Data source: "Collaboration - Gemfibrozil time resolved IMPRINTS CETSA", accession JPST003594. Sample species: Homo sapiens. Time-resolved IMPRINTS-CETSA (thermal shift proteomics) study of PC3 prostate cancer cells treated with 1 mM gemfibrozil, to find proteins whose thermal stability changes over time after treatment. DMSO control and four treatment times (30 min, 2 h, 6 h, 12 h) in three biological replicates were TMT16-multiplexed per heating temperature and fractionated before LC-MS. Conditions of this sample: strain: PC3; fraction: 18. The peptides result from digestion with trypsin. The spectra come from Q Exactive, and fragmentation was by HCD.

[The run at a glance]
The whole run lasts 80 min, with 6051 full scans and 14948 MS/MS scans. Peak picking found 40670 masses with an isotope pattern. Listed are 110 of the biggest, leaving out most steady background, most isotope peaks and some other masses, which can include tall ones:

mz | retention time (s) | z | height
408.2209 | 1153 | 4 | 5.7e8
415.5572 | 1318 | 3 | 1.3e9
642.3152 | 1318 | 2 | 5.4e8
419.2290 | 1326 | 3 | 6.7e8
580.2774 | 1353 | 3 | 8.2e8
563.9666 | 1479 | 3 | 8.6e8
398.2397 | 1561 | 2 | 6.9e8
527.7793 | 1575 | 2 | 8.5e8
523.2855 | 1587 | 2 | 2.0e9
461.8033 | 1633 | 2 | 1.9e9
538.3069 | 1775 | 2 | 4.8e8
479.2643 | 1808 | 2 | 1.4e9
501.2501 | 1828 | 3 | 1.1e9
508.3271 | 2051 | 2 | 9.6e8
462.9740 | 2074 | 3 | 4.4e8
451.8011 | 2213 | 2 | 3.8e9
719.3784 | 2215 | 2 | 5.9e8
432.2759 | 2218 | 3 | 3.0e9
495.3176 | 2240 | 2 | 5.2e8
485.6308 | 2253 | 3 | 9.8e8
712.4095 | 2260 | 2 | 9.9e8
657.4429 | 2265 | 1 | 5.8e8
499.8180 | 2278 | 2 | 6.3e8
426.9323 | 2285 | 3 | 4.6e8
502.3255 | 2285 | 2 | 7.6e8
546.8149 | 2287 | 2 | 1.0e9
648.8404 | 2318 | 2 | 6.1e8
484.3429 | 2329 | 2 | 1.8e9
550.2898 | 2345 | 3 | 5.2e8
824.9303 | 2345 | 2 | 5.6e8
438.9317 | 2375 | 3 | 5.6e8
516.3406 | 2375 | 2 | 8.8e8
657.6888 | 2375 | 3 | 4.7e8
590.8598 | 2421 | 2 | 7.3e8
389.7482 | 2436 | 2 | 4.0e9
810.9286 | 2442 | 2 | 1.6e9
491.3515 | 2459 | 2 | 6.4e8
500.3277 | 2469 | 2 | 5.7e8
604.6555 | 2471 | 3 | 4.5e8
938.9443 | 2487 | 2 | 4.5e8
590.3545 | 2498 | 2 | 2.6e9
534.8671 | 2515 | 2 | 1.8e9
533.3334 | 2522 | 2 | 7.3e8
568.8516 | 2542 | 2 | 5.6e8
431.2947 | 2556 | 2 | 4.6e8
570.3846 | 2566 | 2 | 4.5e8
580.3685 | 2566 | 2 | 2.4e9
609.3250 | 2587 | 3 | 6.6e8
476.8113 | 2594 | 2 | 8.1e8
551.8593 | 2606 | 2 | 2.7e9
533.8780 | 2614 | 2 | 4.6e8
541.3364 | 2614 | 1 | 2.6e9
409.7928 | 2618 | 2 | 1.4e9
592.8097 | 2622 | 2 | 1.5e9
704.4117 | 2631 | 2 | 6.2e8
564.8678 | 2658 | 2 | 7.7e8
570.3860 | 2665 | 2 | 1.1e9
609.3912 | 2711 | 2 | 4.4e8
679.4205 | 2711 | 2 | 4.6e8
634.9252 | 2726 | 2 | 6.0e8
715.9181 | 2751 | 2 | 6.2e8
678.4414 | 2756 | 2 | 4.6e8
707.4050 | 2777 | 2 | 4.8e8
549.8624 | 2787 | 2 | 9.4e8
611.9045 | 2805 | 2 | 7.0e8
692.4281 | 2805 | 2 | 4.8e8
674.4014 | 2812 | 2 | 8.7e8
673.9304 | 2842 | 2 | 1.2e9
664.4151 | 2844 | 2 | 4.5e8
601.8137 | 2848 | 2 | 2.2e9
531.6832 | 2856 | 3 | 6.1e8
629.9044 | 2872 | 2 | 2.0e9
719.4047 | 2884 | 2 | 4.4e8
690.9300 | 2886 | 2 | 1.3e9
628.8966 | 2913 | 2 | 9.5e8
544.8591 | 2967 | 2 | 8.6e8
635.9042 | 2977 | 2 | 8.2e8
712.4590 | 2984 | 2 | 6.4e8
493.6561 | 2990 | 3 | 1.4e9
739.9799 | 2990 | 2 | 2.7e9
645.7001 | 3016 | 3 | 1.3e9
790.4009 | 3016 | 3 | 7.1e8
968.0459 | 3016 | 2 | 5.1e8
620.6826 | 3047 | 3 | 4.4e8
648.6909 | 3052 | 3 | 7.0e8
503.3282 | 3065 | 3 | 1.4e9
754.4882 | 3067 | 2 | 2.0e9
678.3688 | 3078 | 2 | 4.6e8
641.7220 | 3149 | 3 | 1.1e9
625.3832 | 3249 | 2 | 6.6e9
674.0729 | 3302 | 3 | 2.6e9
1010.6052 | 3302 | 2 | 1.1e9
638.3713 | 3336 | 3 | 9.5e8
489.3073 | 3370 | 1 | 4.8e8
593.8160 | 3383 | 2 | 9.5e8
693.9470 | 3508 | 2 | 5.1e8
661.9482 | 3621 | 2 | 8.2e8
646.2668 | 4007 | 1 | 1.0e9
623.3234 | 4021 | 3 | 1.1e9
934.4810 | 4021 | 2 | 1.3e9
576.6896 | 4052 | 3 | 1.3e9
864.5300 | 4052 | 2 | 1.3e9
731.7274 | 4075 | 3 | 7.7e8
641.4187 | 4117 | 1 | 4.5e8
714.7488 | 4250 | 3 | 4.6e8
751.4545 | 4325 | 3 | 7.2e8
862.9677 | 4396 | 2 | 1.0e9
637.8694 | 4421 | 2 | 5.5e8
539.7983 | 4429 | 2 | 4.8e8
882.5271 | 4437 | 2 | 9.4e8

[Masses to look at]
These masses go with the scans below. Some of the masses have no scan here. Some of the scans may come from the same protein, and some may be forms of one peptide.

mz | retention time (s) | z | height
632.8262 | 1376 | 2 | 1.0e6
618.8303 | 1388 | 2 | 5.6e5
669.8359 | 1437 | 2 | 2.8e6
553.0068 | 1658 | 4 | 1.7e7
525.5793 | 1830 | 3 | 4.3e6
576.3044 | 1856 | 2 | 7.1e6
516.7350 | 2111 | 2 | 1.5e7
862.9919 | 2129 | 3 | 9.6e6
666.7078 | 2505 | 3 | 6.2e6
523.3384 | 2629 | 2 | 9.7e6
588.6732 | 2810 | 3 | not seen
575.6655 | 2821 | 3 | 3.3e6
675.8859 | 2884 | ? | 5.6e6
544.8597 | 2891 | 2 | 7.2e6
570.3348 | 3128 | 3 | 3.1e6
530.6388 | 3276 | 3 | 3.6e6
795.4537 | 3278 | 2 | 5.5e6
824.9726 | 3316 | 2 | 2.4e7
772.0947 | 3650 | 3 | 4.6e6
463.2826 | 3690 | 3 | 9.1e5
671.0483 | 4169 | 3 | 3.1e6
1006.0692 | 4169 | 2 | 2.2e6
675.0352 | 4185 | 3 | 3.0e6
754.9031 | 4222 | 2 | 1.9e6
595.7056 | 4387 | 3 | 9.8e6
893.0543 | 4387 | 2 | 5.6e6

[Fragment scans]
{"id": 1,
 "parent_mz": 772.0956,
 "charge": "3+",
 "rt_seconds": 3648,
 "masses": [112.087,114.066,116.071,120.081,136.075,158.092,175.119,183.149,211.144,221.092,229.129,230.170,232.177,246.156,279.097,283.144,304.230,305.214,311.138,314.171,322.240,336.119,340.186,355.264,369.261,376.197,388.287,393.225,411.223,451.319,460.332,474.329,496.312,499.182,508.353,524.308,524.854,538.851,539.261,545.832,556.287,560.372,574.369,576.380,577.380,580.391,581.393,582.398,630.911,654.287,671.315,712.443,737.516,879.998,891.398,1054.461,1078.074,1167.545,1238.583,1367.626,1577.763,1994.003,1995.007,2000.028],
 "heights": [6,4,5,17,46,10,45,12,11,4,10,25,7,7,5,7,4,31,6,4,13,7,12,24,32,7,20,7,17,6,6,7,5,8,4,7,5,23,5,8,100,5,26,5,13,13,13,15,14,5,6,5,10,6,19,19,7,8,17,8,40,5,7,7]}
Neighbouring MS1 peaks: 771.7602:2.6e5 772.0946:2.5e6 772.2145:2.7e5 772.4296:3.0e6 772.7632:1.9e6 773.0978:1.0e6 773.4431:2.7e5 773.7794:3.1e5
Explained peaks: 112.087 -> imm. R-NH3 | 120.081 -> imm. F | 136.075 -> imm. Y | 158.092 -> y1-NH3 | 175.119 -> y1 | 183.149 -> int(PL-CO) | 211.144 -> int(PL) | 221.092 -> int(YG) | 229.129 -> y2-NH3 | 246.156 -> y2 | 279.097 -> int(YD) | 283.144 -> int(YF-CO) | 305.214 -> whole tag | 311.138 -> int(YF) | 314.171 -> int(LEA) | 336.119 -> int(GYD) | 340.186 -> int(PLE) | 369.261 -> b1 2+ | 376.197 -> y3-NH3 | 393.225 -> y3 | 411.223 -> int(PLEA) | 474.329 -> b3 2+ | 499.182 -> int(YGYD) | 524.308 -> int(PLEAL) | 538.851 -> b4 2+ | 539.261 -> y4-NH3 | 556.287 -> y4 | 574.369 -> b5 2+ | 630.911 -> b6 2+ | 654.287 -> y5-NH3 | 671.315 -> y5 | 712.443 -> b7 2+ | 737.516 -> b1 | 879.998 -> b10 2+ | 891.398 -> y7 | 1054.461 -> y8 | 1167.545 -> y9 | 1238.583 -> y10 | 1367.626 -> y11 | 1577.763 -> y13
Top candidate: [+304.2071]-K[+304.2071]PLEALYGYDYFAR
Chance of being right: 0.99
Competing matches: none

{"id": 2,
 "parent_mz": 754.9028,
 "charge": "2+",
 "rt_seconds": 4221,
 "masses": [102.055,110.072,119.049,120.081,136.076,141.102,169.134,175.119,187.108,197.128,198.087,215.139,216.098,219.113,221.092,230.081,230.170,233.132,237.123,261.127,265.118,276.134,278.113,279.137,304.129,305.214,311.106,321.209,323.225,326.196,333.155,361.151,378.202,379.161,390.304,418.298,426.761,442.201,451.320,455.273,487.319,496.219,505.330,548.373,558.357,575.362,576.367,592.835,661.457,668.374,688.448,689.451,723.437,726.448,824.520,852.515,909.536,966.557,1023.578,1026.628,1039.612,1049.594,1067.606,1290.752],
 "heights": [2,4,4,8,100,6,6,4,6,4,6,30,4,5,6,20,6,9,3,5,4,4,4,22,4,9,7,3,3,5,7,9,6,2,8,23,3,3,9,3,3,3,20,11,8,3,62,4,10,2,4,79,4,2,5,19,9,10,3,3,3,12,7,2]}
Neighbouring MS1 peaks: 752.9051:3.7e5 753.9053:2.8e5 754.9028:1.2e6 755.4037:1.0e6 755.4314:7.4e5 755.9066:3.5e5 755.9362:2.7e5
Explained peaks: 136.076 -> imm. Y | 198.087 -> int(GGT-H2O) | 215.139 -> y2-CH4SO | 216.098 -> int(GGT) | 221.092 -> int(YG) | 237.123 -> int(TY-CO) | 261.127 -> y2-H2O | 265.118 -> int(TY) | 278.113 -> int(YGG) | 279.137 -> y2 | 305.214 -> whole tag | 311.106 -> int(YM[+15.9949]) | 378.202 -> y3-CH4SO | 379.161 -> int(YGGT) | 390.304 -> a1 | 418.298 -> b1 | 442.201 -> y3 | 487.319 -> b2-H2O | 505.330 -> b2 | 548.373 -> a3 | 558.357 -> b3-H2O | 576.367 -> b3 | 661.457 -> a4 | 689.451 -> b4 | 824.520 -> a5 | 852.515 -> b5 | 909.536 -> b6 | 966.557 -> b7 | 1039.612 -> a8 | 1049.594 -> b8-H2O | 1067.606 -> b8
Top candidate: [+304.2071]-LSAIYGGTYM[+15.9949]L
Chance of being right: 0.99
Competing matches: none

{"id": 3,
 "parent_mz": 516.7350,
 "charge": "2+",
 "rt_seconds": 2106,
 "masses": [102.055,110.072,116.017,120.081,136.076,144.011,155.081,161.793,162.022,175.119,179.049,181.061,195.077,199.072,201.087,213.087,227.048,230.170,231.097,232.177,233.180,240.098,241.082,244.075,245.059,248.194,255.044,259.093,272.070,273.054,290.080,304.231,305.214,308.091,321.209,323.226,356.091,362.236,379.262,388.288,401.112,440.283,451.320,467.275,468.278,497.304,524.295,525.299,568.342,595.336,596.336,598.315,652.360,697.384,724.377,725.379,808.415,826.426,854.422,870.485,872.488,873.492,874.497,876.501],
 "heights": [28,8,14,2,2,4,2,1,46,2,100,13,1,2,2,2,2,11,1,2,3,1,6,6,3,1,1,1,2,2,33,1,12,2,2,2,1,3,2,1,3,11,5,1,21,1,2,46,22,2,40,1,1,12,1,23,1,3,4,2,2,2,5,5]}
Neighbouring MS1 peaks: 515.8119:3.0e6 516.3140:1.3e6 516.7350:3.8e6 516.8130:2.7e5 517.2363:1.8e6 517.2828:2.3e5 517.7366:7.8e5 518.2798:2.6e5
Explained peaks: -
Top candidate: not identified

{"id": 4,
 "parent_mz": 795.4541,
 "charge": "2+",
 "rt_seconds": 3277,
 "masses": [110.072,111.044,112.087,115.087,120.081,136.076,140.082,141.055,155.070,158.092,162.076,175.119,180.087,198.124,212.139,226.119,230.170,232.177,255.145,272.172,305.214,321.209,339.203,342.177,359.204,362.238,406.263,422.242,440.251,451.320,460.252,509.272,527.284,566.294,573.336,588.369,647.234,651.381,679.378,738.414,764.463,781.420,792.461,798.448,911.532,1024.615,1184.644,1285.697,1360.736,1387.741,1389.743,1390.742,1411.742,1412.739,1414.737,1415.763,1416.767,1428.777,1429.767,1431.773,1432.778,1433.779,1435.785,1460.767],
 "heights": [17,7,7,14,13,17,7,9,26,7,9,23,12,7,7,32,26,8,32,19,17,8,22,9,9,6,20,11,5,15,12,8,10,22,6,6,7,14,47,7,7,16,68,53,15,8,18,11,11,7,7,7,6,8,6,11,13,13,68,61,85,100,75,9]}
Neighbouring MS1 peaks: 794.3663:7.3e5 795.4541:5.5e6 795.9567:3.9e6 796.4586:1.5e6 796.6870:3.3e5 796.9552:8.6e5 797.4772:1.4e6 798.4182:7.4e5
Explained peaks: 112.087 -> imm. R-NH3 | 158.092 -> y1-NH3 | 175.119 -> y1 | 255.145 -> y2-NH3 | 272.172 -> y2 | 305.214 -> whole tag | 339.203 -> int(LPQ) | 342.177 -> y3-NH3 | 359.204 -> y3 | 406.263 -> b1 | 440.251 -> int(PQLT) | 460.252 -> y4 | 527.284 -> int(PQLTS) | 566.294 -> b2 | 573.336 -> y5 | 651.381 -> a3 | 679.378 -> b3 | 764.463 -> a4 | 781.420 -> y7-NH3 | 792.461 -> b4 | 798.448 -> y7 | 911.532 -> y8 | 1024.615 -> y9 | 1184.644 -> y10
Top candidate: [+304.2071]-TC[+57.0215]LLPQLTSPR
Chance of being right: 0.99
Competing matches: none

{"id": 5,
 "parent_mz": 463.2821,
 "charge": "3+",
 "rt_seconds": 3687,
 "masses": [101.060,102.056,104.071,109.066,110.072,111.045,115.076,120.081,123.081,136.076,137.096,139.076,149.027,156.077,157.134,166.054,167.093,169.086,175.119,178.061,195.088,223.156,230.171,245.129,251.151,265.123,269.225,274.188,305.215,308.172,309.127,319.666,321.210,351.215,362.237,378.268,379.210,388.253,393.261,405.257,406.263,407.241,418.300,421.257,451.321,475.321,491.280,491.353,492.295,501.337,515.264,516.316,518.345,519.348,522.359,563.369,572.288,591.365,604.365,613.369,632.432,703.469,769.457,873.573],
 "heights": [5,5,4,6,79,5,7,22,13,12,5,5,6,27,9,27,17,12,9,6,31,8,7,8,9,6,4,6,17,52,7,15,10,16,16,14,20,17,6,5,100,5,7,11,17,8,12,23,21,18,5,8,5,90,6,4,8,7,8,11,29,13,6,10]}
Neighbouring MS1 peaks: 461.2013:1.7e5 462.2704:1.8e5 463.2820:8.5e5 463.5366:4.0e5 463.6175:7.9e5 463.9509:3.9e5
Explained peaks: 102.056 -> y1-CH4SO | 110.072 -> imm. H | 166.054 -> y1 | 167.093 -> int(GH-CO) | 195.088 -> int(GH) | 223.156 -> int(HL-CO) | 251.151 -> int(HL) | 265.123 -> y2 | 305.215 -> whole tag | 308.172 -> int(LGH) | 378.268 -> a1 | 379.210 -> int(ALGH) | 406.263 -> b1 | 407.241 -> int(GHLV) | 421.257 -> int(LGHL) | 491.353 -> a2 | 501.337 -> b2-H2O | 515.264 -> y4 | 519.348 -> b2 | 572.288 -> y5 | 632.432 -> b3 | 703.469 -> b4 | 873.573 -> b6
Top candidate: [+304.2071]-TIIALGHLVM[+15.9949]
Chance of being right: 0.99
Competing matches: none

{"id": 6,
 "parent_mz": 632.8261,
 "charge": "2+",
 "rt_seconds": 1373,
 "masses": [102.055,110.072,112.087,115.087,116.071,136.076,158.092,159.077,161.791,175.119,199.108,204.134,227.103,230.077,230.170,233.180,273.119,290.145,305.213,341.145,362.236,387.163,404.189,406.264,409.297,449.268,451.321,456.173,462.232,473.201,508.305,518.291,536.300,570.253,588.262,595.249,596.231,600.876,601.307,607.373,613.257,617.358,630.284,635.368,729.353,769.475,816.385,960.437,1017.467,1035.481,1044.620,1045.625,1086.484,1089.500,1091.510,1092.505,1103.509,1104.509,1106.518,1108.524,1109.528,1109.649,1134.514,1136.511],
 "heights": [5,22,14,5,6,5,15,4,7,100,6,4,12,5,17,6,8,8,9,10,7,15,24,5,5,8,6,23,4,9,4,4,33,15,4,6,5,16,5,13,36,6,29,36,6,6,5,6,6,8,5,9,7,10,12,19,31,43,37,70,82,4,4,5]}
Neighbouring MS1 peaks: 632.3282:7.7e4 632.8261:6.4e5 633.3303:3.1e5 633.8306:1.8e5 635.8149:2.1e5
Explained peaks: 102.055 -> imm. E | 112.087 -> imm. R-NH3 | 158.092 -> y1-NH3 | 175.119 -> y1 | 273.119 -> y2-NH3 | 290.145 -> y2 | 305.213 -> whole tag | 341.145 -> int(PEN) | 362.236 -> b1 | 387.163 -> y3-NH3 | 404.189 -> y3 | 449.268 -> b2 | 456.173 -> int(PEND) | 508.305 -> a3 | 518.291 -> b3-H2O | 536.300 -> b3 | 607.373 -> a4 | 613.257 -> y5-NH3 | 617.358 -> b4-H2O | 630.284 -> y5 | 635.368 -> b4 | 729.353 -> y6 | 816.385 -> y7
Top candidate: [+304.2071]-GSSVPENDR
Chance of being right: 0.99
Competing matches: none

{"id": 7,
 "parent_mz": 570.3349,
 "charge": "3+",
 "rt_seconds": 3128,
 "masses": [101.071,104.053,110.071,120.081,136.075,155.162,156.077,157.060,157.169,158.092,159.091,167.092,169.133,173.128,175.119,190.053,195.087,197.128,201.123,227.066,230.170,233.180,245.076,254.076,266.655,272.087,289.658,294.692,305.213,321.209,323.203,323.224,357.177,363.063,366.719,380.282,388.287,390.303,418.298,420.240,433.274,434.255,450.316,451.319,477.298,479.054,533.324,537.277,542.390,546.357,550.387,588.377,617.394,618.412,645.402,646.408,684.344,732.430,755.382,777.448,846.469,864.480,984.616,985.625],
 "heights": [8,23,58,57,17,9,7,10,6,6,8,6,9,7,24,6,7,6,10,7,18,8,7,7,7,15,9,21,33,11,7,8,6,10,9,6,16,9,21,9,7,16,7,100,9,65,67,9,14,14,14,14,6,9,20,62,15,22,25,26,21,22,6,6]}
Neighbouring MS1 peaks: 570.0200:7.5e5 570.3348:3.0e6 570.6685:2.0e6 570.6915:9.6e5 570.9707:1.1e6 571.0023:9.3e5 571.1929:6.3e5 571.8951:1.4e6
Explained peaks: 104.053 -> imm. M | 110.071 -> imm. H | 167.092 -> int(GH-CO) | 173.128 -> int(SI-CO) | 195.087 -> int(GH) | 201.123 -> int(SI) | 294.692 -> y2 2+ | 305.213 -> whole tag | 323.203 -> y3 2+ | 366.719 -> y4 2+ | 390.303 -> a1 | 418.298 -> b1 | 451.319 -> y1 | 533.324 -> b2 | 588.377 -> y2 | 618.412 -> a3 | 645.402 -> y3 | 646.408 -> b3 | 732.430 -> y4 | 777.448 -> b4 | 846.469 -> b5-H2O | 864.480 -> b5
Top candidate: [+304.2071]-IDLMSISGHK[+304.2071]
Chance of being right: 0.99
Competing matches: none

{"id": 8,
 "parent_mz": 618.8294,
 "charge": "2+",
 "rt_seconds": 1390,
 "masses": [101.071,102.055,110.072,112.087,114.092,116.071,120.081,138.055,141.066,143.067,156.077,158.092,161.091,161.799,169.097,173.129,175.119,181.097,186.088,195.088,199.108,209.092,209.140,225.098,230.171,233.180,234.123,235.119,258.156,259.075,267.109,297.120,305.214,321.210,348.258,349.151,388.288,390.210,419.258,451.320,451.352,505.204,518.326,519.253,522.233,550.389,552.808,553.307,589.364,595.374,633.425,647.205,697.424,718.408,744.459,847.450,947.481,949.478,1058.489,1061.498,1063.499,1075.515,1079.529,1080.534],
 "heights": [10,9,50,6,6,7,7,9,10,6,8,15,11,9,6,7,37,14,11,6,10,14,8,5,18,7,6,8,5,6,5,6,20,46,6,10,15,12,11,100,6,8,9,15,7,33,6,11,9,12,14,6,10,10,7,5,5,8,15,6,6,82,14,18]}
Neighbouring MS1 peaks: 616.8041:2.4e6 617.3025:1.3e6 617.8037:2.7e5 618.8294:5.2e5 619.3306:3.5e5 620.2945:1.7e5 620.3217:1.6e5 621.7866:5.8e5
Explained peaks: 102.055 -> imm. E | 112.087 -> imm. R-NH3 | 158.092 -> y1-NH3 | 175.119 -> y1 | 258.156 -> y2-H2O | 305.214 -> whole tag | 390.210 -> y3 | 419.258 -> b1 | 518.326 -> b2 | 519.253 -> y4 | 589.364 -> b3 | 718.408 -> b4 | 847.450 -> b5
Top candidate: [+304.2071]-NVAEENTR
Chance of being right: 0.90
Competing matches: none

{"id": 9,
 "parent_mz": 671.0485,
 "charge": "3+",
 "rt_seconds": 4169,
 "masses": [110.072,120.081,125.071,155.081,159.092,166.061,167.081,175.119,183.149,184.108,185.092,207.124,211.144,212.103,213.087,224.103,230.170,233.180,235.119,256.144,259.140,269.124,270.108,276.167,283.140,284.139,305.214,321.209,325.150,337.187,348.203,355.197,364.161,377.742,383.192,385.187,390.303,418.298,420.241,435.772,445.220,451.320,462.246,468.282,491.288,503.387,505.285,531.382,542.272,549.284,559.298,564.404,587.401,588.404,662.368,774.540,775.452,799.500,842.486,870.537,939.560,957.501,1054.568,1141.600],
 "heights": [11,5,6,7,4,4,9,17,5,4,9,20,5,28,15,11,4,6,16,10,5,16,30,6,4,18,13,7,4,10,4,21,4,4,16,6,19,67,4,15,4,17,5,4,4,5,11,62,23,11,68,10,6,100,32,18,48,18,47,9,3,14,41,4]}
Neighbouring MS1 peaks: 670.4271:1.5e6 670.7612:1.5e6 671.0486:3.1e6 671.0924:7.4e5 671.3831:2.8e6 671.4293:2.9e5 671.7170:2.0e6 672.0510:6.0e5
Explained peaks: 155.081 -> int(GP) | 159.092 -> imm. W | 167.081 -> int(SP-H2O) | 175.119 -> y1 | 183.149 -> int(IP-CO) | 184.108 -> int(PN-CO) | 185.092 -> int(SP) | 211.144 -> int(IP) | 212.103 -> int(PN) | 213.087 -> int(PD) | 256.144 -> int(PW-CO) | 259.140 -> y2-NH3 | 269.124 -> int(GPN) | 270.108 -> int(PDG) | 276.167 -> y2 | 283.140 -> int(PNA) | 284.139 -> int(PW) | 305.214 -> whole tag | 383.192 -> int(PDGL) | 385.187 -> int(PWT) | 390.303 -> a1 | 418.298 -> b1 | 445.220 -> y3-NH3 | 462.246 -> y3 | 503.387 -> a2 | 531.382 -> b2 | 542.272 -> y4-NH3 | 559.298 -> y4 | 588.404 -> b3 | 799.500 -> b5 | 842.486 -> y7 | 870.537 -> b6 | 939.560 -> b7-H2O | 1054.568 -> y9 | 1141.600 -> y10
Top candidate: [+304.2071]-LLGPNASPDGLIPWTR
Chance of being right: 0.99
Competing matches: none

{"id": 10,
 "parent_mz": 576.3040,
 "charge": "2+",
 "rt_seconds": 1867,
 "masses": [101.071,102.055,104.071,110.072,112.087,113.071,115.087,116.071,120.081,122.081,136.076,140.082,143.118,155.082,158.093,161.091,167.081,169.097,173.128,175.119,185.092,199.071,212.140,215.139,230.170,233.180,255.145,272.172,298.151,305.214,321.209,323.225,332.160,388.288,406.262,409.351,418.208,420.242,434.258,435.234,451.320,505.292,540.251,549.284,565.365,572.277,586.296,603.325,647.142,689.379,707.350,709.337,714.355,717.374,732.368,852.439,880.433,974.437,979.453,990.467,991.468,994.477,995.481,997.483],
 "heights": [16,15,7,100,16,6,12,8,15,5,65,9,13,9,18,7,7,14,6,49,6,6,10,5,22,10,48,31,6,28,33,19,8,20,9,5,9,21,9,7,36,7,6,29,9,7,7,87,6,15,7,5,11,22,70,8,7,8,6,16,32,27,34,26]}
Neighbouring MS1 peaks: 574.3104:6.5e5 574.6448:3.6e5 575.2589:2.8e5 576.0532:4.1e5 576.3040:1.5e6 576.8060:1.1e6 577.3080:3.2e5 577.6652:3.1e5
Explained peaks: 102.055 -> imm. E | 112.087 -> imm. R-NH3 | 136.076 -> imm. Y | 158.093 -> y1-NH3 | 169.097 -> int(PA) | 175.119 -> y1 | 255.145 -> y2-NH3 | 272.172 -> y2 | 305.214 -> whole tag | 332.160 -> int(PAY) | 418.208 -> y3-NH3 | 420.242 -> b1 | 435.234 -> y3 | 549.284 -> b2 | 586.296 -> y5-NH3 | 603.325 -> y5 | 689.379 -> a4 | 714.355 -> y6-H2O | 717.374 -> b4 | 732.368 -> y6 | 852.439 -> a5 | 880.433 -> b5
Top candidate: [+304.2071]-DEPAYPR
Chance of being right: 0.99
Competing matches: none

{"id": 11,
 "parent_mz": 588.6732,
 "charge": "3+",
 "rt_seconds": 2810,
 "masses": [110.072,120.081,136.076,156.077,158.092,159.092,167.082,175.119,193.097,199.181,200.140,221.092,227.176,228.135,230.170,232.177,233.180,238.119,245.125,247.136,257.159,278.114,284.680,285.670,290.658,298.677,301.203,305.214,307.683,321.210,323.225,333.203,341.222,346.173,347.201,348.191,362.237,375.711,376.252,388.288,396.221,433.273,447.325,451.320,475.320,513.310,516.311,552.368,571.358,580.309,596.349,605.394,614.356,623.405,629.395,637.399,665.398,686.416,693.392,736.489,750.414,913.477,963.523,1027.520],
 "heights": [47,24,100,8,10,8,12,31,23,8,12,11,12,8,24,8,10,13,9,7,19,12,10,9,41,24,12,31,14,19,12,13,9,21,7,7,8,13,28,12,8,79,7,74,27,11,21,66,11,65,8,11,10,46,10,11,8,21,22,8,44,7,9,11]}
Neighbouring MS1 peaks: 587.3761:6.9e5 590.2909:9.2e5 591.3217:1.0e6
Explained peaks: 136.076 -> imm. Y | 193.097 -> int(GY-CO) | 200.140 -> int(NL-CO) | 221.092 -> int(GY) | 228.135 -> int(NL) | 278.114 -> int(YN) | 305.214 -> whole tag | 433.273 -> b1 | 451.320 -> y1 | 516.311 -> b2-CH4SO | 552.368 -> y2 | 580.309 -> b2 | 605.394 -> y3-H2O | 623.405 -> y3 | 629.395 -> b3-CH4SO | 665.398 -> a3 | 686.416 -> b4-CH4SO | 693.392 -> b3 | 736.489 -> y4 | 750.414 -> b4 | 913.477 -> b5 | 963.523 -> b6-CH4SO | 1027.520 -> b6
Top candidate: [+304.2071]-QM[+15.9949]IGYNLATK[+304.2071] as its M+1 isotope
Chance of being right: 0.99
Competing matches: none

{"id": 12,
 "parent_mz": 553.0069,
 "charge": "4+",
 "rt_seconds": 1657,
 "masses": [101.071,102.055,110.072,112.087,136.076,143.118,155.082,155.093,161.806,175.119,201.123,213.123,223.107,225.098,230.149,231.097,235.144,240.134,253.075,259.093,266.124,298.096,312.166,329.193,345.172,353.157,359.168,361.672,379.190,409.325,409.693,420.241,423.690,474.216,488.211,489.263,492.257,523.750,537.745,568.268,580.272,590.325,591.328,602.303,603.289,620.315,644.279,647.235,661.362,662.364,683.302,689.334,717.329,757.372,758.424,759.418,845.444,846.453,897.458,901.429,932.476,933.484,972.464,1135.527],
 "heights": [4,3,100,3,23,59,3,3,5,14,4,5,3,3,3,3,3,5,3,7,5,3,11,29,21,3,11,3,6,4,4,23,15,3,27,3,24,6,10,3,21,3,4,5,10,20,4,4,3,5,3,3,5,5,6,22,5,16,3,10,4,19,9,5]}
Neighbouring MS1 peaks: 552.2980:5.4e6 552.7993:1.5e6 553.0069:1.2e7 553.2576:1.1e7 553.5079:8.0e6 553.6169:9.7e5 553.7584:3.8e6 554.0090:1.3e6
Explained peaks: 101.071 -> imm. Q | 102.055 -> imm. E | 110.072 -> imm. H | 112.087 -> imm. R-NH3 | 136.076 -> imm. Y | 155.082 -> int(PG) | 175.119 -> y1 | 225.098 -> int(SH) | 231.097 -> int(EE-CO) | 259.093 -> int(EE) | 266.124 -> int(HQ) | 298.096 -> int(C[+57.0215]H) | 312.166 -> y3-NH3 | 329.193 -> y3 | 353.157 -> int(SHQ) | 359.168 -> b3 2+ | 379.190 -> y6 2+ | 420.241 -> b1 | 423.690 -> b4 2+ | 488.211 -> b5 2+ | 492.257 -> y4 | 537.745 -> b6 2+ | 568.268 -> y10 2+ | 580.272 -> b2 | 603.289 -> y5-NH3 | 620.315 -> y5 | 683.302 -> b9 2+ | 689.334 -> a3 | 717.329 -> b3 | 757.372 -> y6 | 901.429 -> y8 | 972.464 -> y9 | 1135.527 -> y10
Top candidate: [+304.2071]-DC[+57.0215]HEEVYAGSHQYPGR
Chance of being right: 0.99
Competing matches: none

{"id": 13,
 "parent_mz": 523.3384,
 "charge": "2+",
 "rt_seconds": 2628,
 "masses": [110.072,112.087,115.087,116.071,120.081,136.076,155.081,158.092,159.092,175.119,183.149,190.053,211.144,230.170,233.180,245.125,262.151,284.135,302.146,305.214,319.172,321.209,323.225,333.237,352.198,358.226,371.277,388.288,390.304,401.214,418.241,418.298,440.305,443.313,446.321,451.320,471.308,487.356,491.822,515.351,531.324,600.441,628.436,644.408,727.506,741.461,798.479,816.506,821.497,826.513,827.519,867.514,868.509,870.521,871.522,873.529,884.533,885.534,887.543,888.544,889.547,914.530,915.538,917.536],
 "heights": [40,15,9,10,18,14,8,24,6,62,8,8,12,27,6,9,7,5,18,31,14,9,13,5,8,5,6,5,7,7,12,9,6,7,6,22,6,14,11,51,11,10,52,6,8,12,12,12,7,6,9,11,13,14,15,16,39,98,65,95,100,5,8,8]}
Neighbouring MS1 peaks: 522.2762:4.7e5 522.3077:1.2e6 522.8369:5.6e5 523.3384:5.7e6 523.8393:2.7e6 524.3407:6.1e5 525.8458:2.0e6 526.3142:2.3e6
Explained peaks: 112.087 -> imm. R-NH3 | 158.092 -> y1-NH3 | 175.119 -> y1 | 245.125 -> y2-NH3 | 262.151 -> y2 | 302.146 -> y3-NH3 | 305.214 -> whole tag | 319.172 -> y3 | 401.214 -> y4-NH3 | 418.241 -> y4 | 487.356 -> a2 | 515.351 -> b2 | 531.324 -> y5 | 600.441 -> a3 | 628.436 -> b3 | 644.408 -> y6 | 727.506 -> b4
Top candidate: [+304.2071]-PLLVGSR
Chance of being right: 0.99
Competing matches: none

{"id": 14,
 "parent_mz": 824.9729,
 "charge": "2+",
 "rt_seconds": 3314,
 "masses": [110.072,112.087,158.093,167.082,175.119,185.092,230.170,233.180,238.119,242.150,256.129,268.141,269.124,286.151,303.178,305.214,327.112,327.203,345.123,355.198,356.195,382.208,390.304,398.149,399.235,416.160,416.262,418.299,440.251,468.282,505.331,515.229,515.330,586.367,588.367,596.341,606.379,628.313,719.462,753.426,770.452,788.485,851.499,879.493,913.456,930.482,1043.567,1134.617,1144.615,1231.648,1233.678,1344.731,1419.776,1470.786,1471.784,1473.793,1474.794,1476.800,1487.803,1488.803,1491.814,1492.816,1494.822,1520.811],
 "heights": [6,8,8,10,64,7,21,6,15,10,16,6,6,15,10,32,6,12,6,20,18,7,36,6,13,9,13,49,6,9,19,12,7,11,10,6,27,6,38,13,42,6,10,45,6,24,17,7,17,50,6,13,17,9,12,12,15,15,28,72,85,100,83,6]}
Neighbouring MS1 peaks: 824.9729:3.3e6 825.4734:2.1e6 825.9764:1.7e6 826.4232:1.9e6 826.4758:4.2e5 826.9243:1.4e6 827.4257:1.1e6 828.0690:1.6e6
Explained peaks: 112.087 -> imm. R-NH3 | 158.093 -> y1-NH3 | 167.082 -> int(PS-H2O) | 175.119 -> y1 | 185.092 -> int(PS) | 238.119 -> int(PSA-H2O) | 242.150 -> int(LQ) | 256.129 -> int(PSA) | 286.151 -> y2-NH3 | 303.178 -> y2 | 305.214 -> whole tag | 327.112 -> int(C[+57.0215]PS-H2O) | 345.123 -> int(C[+57.0215]PS) | 355.198 -> int(PSAV) | 390.304 -> a1 | 399.235 -> y3-NH3 | 416.160 -> int(C[+57.0215]PSA) | 416.262 -> y3 | 418.299 -> b1 | 468.282 -> int(PSAVL) | 505.331 -> b2 | 515.330 -> y4 | 586.367 -> y5 | 588.367 -> b3-H2O | 596.341 -> int(PSAVLQ) | 606.379 -> b3 | 719.462 -> b4 | 753.426 -> y7-NH3 | 770.452 -> y7 | 851.499 -> a5 | 879.493 -> b5 | 913.456 -> y8-NH3 | 930.482 -> y8 | 1043.567 -> y9 | 1134.617 -> b8 | 1144.615 -> y10 | 1231.648 -> y11 | 1233.678 -> b9
Top candidate: [+304.2071]-LSTLC[+57.0215]PSAVLQR
Chance of being right: 0.99
Competing matches: none

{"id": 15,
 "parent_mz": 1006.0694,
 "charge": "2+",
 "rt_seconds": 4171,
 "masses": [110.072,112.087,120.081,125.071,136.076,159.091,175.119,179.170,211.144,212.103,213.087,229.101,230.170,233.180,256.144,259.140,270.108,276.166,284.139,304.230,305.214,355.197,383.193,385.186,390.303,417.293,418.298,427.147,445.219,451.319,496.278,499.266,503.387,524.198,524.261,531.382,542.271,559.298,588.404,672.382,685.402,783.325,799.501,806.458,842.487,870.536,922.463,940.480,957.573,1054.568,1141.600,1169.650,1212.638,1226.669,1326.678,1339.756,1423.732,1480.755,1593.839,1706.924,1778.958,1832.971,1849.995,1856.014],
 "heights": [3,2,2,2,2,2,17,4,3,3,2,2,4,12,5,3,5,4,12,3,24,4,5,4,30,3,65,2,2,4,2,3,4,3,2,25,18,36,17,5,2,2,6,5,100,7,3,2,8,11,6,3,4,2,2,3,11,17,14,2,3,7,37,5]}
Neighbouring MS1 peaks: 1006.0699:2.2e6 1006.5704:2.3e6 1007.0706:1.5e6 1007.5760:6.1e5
Same neutral mass as scan 9, in a different charge state and at about the same time. Recurring here: scan 9's b5, b6, y1, y2, y4, y7, y9 and y10.
Explained peaks: 112.087 -> imm. R-NH3 | 159.091 -> imm. W | 175.119 -> y1 | 211.144 -> int(IP) | 212.103 -> int(PN) | 213.087 -> int(PD) | 256.144 -> int(PW-CO) | 259.140 -> y2-NH3 | 270.108 -> int(PDG) | 276.166 -> y2 | 284.139 -> int(PW) | 305.214 -> whole tag | 383.193 -> int(PDGL) | 385.186 -> int(PWT) | 390.303 -> a1 | 418.298 -> b1 | 445.219 -> y3-NH3 | 496.278 -> int(PDGLI) | 503.387 -> a2 | 531.382 -> b2 | 542.271 -> y4-NH3 | 559.298 -> y4 | 588.404 -> b3 | 672.382 -> y5 | 799.501 -> b5 | 842.487 -> y7 | 870.536 -> b6 | 940.480 -> y8-NH3 | 957.573 -> b7 | 1054.568 -> y9 | 1141.600 -> y10 | 1169.650 -> b9 | 1212.638 -> y11 | 1226.669 -> b10 | 1326.678 -> y12 | 1339.756 -> b11 | 1423.732 -> y13 | 1480.755 -> y14 | 1593.839 -> y15
Top candidate: [+304.2071]-LLGPNASPDGLIPWTR
Chance of being right: 0.99
Competing matches: none

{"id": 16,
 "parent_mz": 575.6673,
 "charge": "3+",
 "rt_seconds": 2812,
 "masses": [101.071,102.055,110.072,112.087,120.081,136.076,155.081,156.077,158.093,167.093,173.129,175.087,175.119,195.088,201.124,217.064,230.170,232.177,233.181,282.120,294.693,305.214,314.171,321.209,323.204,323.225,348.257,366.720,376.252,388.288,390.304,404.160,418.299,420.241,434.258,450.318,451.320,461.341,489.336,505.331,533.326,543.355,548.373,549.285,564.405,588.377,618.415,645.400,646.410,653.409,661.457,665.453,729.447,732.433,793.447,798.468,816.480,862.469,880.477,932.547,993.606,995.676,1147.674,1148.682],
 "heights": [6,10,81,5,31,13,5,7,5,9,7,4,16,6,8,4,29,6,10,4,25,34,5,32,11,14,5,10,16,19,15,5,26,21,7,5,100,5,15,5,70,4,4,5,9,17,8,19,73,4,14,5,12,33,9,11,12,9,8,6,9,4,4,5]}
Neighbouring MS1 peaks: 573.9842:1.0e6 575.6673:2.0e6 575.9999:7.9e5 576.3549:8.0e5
Compared with scan 7, the neutral mass is about 16.00 Da heavier. The peaks in common include scan 7's b3, y1, y2, y2 2+, y3, y3 2+, y4 and y4 2+. Moved by the same mass: scan 7's b4 to 793.447, b5 to 880.477.
Explained peaks: 110.072 -> imm. H | 167.093 -> int(GH-CO) | 173.129 -> int(SI-CO) | 195.088 -> int(GH) | 201.124 -> int(SI) | 282.120 -> int(SGH) | 294.693 -> y2 2+ | 305.214 -> whole tag | 323.204 -> y3 2+ | 366.720 -> y4 2+ | 390.304 -> a1 | 418.299 -> b1 | 451.320 -> y1 | 505.331 -> a2 | 533.326 -> b2 | 588.377 -> y2 | 618.415 -> a3 | 645.400 -> y3 | 646.410 -> b3 | 729.447 -> b4-CH4SO | 732.433 -> y4 | 793.447 -> b4 | 816.480 -> b5-CH4SO | 862.469 -> b5-H2O | 880.477 -> b5 | 932.547 -> y6
Top candidate: [+304.2071]-IDLM[+15.9949]SISGHK[+304.2071]
Chance of being right: 0.99
Competing matches: none

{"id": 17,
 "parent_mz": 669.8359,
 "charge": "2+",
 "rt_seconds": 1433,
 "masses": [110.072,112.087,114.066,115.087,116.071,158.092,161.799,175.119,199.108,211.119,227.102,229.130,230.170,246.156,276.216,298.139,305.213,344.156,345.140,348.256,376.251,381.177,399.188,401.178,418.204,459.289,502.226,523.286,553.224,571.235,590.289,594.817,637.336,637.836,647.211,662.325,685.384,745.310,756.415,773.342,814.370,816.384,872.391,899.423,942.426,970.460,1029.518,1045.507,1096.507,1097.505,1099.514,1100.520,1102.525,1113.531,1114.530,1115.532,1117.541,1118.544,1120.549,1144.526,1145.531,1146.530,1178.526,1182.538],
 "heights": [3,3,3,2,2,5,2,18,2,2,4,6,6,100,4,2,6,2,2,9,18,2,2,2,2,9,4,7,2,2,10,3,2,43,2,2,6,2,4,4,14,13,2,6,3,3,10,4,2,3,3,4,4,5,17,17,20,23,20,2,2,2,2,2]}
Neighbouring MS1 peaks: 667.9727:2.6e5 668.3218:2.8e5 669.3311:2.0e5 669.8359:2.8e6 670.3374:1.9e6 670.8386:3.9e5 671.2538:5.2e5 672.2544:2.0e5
Explained peaks: 112.087 -> imm. R-NH3 | 158.092 -> y1-NH3 | 175.119 -> y1 | 199.108 -> int(PE-CO) | 227.102 -> int(PE) | 229.130 -> y2-NH3 | 246.156 -> y2 | 298.139 -> int(PEA) | 305.213 -> whole tag | 344.156 -> y3-NH3 | 345.140 -> int(ATGD) | 348.256 -> a1 | 376.251 -> b1 | 399.188 -> int(PEAT) | 401.178 -> y4-NH3 | 418.204 -> y4 | 459.289 -> b2-CH4SO | 502.226 -> y5-NH3 | 523.286 -> b2 | 571.235 -> int(PEATGD) | 590.289 -> y6 | 637.836 -> precursor-CH4SO 2+ | 685.384 -> b4-CH4SO | 816.384 -> y8 | 899.423 -> y9-CH4SO | 1029.518 -> b8-CH4SO
Top candidate: [+304.2071]-AM[+15.9949]PEATGDAR
Chance of being right: 0.99
Competing matches: none

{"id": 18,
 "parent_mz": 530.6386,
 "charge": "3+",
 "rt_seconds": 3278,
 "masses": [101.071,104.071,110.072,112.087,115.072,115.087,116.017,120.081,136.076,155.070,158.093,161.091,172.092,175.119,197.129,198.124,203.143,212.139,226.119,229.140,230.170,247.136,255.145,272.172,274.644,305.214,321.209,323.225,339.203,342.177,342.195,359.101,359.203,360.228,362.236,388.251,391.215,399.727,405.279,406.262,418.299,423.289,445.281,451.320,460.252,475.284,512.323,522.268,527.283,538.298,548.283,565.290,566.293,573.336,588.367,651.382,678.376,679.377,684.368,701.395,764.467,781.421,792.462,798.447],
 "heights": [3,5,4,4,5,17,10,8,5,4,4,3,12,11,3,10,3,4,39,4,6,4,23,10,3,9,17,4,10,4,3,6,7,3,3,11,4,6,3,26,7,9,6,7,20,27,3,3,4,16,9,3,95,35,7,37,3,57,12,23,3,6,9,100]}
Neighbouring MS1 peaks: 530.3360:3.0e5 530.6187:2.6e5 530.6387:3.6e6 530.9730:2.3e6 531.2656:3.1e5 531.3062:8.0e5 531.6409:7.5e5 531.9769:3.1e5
Same neutral mass as scan 4, at another charge and at about the same time. Shared peaks include that scan's b3, b4, y1, y2, y3, y4, y5 and y7.
Explained peaks: 101.071 -> imm. Q | 112.087 -> imm. R-NH3 | 158.093 -> y1-NH3 | 175.119 -> y1 | 198.124 -> int(PQ-CO) | 226.119 -> int(PQ) | 255.145 -> y2-NH3 | 272.172 -> y2 | 305.214 -> whole tag | 339.203 -> int(LPQ) | 342.177 -> y3-NH3 | 342.195 -> y6-H2O 2+ | 359.203 -> y3 | 391.215 -> y7-NH3 2+ | 399.727 -> y7 2+ | 406.262 -> b1 | 460.252 -> y4 | 527.283 -> int(PQLTS) | 538.298 -> a2 | 548.283 -> b2-H2O | 566.293 -> b2 | 573.336 -> y5 | 651.382 -> a3 | 679.377 -> b3 | 684.368 -> y6-NH3 | 701.395 -> y6 | 764.467 -> a4 | 781.421 -> y7-NH3 | 792.462 -> b4 | 798.447 -> y7
Top candidate: [+304.2071]-TC[+57.0215]LLPQLTSPR
Chance of being right: 0.99
Competing matches: none

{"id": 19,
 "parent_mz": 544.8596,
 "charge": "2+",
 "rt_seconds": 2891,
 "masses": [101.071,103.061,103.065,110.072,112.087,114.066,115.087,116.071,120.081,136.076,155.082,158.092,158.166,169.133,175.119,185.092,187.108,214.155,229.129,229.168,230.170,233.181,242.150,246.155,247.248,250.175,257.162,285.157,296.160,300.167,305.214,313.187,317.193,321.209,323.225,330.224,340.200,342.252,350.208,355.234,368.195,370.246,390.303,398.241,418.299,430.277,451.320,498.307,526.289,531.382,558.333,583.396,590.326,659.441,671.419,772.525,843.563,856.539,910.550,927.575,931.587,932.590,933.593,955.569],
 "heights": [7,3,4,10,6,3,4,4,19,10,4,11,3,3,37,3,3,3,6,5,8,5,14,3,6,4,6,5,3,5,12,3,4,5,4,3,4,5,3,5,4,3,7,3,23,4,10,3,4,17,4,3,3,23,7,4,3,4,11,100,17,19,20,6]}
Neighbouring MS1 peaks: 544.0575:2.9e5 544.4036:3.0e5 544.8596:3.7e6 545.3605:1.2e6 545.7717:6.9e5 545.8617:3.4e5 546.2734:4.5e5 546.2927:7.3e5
Explained peaks: 112.087 -> imm. R-NH3 | 158.092 -> y1-NH3 | 175.119 -> y1 | 229.129 -> y2-NH3 | 242.150 -> int(LGA) | 246.155 -> y2 | 300.167 -> y3-NH3 | 305.214 -> whole tag | 313.187 -> int(GALA) | 317.193 -> y3 | 355.234 -> int(LGAL) | 390.303 -> a1 | 418.299 -> b1 | 430.277 -> y4 | 531.382 -> b2 | 558.333 -> y6 | 659.441 -> b4 | 671.419 -> y7 | 772.525 -> b5 | 843.563 -> b6
Top candidate: [+304.2071]-LLGALAAR
Chance of being right: 0.80
Competing matches: [+304.2071]-LIQIAAR, 0.05
More than one sequence is compatible with the scan.

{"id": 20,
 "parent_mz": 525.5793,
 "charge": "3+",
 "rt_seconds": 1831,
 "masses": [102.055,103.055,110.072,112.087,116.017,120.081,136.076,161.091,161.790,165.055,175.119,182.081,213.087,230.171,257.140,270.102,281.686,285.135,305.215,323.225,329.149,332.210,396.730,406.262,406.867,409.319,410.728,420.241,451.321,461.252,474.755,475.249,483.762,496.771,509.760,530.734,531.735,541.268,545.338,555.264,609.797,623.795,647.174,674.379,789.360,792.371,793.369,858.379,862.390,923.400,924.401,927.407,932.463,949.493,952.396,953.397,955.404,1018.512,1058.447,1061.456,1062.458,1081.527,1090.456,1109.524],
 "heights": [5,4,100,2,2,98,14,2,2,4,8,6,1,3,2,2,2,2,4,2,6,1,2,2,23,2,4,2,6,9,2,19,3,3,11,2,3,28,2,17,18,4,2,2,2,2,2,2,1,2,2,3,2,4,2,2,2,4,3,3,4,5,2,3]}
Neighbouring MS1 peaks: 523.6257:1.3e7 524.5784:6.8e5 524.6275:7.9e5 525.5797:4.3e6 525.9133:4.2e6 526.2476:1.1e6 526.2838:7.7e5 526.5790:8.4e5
Explained peaks: 102.055 -> imm. E | 110.072 -> imm. H | 112.087 -> imm. R-NH3 | 120.081 -> imm. F | 136.076 -> imm. Y | 182.081 -> y1 | 257.140 -> int(HF-CO) | 281.686 -> b2 2+ | 285.135 -> int(HF) | 305.215 -> whole tag | 329.149 -> y2 | 406.262 -> b1 | 410.728 -> b4 2+ | 475.249 -> b5 2+ | 545.338 -> b2-NH3 | 555.264 -> b6 2+ | 623.795 -> b7 2+ | 674.379 -> b3-NH3 | 932.463 -> b5-NH3 | 949.493 -> b5 | 1081.527 -> a6 | 1109.524 -> b6
Top candidate: [+304.2071]-TREEEC[+57.0215]HFY
Chance of being right: 0.99
Competing matches: none

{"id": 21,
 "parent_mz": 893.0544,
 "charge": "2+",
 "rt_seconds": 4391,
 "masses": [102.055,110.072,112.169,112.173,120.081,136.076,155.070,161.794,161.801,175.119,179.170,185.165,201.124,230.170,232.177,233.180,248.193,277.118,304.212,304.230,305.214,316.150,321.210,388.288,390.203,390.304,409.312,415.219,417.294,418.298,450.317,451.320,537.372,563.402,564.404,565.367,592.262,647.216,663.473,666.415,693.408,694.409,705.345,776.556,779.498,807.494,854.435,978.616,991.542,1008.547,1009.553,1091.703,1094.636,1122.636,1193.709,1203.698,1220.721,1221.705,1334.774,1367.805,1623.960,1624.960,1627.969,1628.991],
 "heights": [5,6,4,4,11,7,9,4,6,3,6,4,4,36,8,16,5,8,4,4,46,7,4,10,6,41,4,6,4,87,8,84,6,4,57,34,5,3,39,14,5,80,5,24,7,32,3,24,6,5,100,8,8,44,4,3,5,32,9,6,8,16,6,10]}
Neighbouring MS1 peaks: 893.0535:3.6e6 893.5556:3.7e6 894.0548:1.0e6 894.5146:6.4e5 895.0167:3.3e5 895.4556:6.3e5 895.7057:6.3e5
Explained peaks: 102.055 -> imm. E | 120.081 -> imm. F | 201.124 -> int(IS) | 277.118 -> int(FE) | 305.214 -> whole tag | 316.150 -> int(ISD) | 390.203 -> int(FEI) | 390.304 -> a1 | 415.219 -> int(SDIV) | 418.298 -> b1 | 451.320 -> y1 | 537.372 -> a2 | 564.404 -> y2 | 565.367 -> b2 | 663.473 -> y3 | 666.415 -> a3 | 694.409 -> b3 | 776.556 -> y4 | 779.498 -> a4 | 807.494 -> b4 | 978.616 -> y6 | 991.542 -> b6-H2O | 1009.553 -> b6 | 1091.703 -> y7 | 1094.636 -> a7 | 1122.636 -> b7 | 1193.709 -> a8 | 1203.698 -> b8-H2O | 1221.705 -> b8 | 1367.805 -> y9
Top candidate: [+304.2071]-LFEISDIVIK[+304.2071]
Chance of being right: 0.99
Competing matches: none

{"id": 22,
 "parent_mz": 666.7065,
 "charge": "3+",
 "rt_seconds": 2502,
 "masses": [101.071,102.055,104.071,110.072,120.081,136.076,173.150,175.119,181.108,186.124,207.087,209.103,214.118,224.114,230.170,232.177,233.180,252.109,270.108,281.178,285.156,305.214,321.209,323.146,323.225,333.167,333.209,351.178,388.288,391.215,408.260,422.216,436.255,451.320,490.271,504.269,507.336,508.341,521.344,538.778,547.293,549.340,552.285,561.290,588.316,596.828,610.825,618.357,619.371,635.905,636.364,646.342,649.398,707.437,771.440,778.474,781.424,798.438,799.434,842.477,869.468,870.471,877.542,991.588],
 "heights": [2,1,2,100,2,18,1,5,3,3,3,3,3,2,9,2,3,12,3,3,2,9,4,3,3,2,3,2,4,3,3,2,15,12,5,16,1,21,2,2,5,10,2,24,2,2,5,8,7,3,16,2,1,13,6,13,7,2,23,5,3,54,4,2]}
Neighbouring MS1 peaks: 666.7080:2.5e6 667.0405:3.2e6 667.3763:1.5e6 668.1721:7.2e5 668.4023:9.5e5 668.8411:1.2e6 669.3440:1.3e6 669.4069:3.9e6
Explained peaks: 101.071 -> imm. Q | 110.072 -> imm. H | 136.076 -> imm. Y | 181.108 -> int(AH-CO) | 186.124 -> int(NV-CO) | 209.103 -> int(AH) | 214.118 -> int(NV) | 224.114 -> int(HN-CO) | 252.109 -> int(HN) | 285.156 -> int(NVA) | 305.214 -> whole tag | 323.146 -> int(AHN) | 351.178 -> int(HNV) | 408.260 -> a1 | 422.216 -> int(AHNV) | 436.255 -> b1 | 451.320 -> y1 | 504.269 -> b6 2+ | 508.341 -> y2 | 521.344 -> a2 | 549.340 -> b2 | 552.285 -> b7-H2O 2+ | 561.290 -> b7 2+ | 610.825 -> b8 2+ | 618.357 -> b3-H2O | 619.371 -> y3-NH3 | 646.342 -> b9 2+ | 707.437 -> y4 | 771.440 -> a4 | 778.474 -> y5 | 781.424 -> b4-H2O | 799.434 -> b4 | 842.477 -> a5 | 870.471 -> b5 | 877.542 -> y6 | 991.588 -> y7
Top candidate: [+304.2071]-MISYAHNVAAQGK[+304.2071]
Chance of being right: 0.99
Competing matches: none

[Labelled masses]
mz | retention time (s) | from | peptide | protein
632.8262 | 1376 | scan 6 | [+304.2071]-GSSVPENDR | MAP3K4
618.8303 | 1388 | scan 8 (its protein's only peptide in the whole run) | [+304.2071]-NVAEENTR | USP16 (rests on one peptide)
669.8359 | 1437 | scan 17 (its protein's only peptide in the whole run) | [+304.2071]-AM[+15.9949]PEATGDAR | CARS2 (rests on one peptide)
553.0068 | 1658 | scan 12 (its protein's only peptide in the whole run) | [+304.2071]-DC[+57.0215]HEEVYAGSHQYPGR | ACBD3 (rests on one peptide)
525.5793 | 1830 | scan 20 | [+304.2071]-TREEEC[+57.0215]HFY | PRDX4
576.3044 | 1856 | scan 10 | [+304.2071]-DEPAYPR | MAP3K4
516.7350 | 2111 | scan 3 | unknown | -
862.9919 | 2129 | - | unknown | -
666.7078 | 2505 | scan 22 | [+304.2071]-MISYAHNVAAQGK[+304.2071] | GDI1
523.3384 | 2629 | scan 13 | [+304.2071]-PLLVGSR | RABGGTA
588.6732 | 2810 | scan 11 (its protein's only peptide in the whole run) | [+304.2071]-QM[+15.9949]IGYNLATK[+304.2071] as its M+1 isotope | SUCLG2 (rests on one peptide)
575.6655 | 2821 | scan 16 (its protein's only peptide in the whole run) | [+304.2071]-IDLM[+15.9949]SISGHK[+304.2071] | NFS1 (rests on one peptide)
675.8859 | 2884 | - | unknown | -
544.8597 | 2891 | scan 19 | [+304.2071]-LLGALAAR (uncertain) | -
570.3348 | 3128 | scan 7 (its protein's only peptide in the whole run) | [+304.2071]-IDLMSISGHK[+304.2071] | NFS1 (rests on one peptide)
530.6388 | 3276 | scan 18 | [+304.2071]-TC[+57.0215]LLPQLTSPR | CAND1
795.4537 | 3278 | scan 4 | [+304.2071]-TC[+57.0215]LLPQLTSPR | CAND1
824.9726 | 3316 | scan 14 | [+304.2071]-LSTLC[+57.0215]PSAVLQR | CAND1
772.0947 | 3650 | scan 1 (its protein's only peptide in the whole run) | [+304.2071]-K[+304.2071]PLEALYGYDYFAR | BPHL (rests on one peptide)
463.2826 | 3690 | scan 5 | [+304.2071]-TIIALGHLVM[+15.9949] | CAND1
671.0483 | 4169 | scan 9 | [+304.2071]-LLGPNASPDGLIPWTR | STAT1
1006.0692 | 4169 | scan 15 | [+304.2071]-LLGPNASPDGLIPWTR | STAT1
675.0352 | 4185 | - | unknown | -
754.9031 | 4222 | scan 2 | [+304.2071]-LSAIYGGTYM[+15.9949]L | GDI1 (or a close relative)
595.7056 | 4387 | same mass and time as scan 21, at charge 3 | [+304.2071]-LFEISDIVIK[+304.2071] | FARSB
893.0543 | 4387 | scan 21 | [+304.2071]-LFEISDIVIK[+304.2071] | FARSB

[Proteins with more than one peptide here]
- Scans 2 and 22: 2 peptides of Rab GDP dissociation inhibitor alpha (GDI1, P31150). These scans cover residues 241-251 and 336-348 of its 447 residues. 1 of the peptides could also come from a close relative.
- Scans 4, 5, 14 and 18: 3 peptides of Cullin-associated NEDD8-dissociated protein 1 (CAND1, Q86VP6). These scans cover residues 178-188, 195-204 and 1130-1141 of its 1230 residues.
- Scans 6 and 10: 2 peptides of Mitogen-activated protein kinase kinase kinase 4 (MAP3K4, Q9Y6R4). These scans cover residues 1226-1234 and 1258-1264 of its 1608 residues.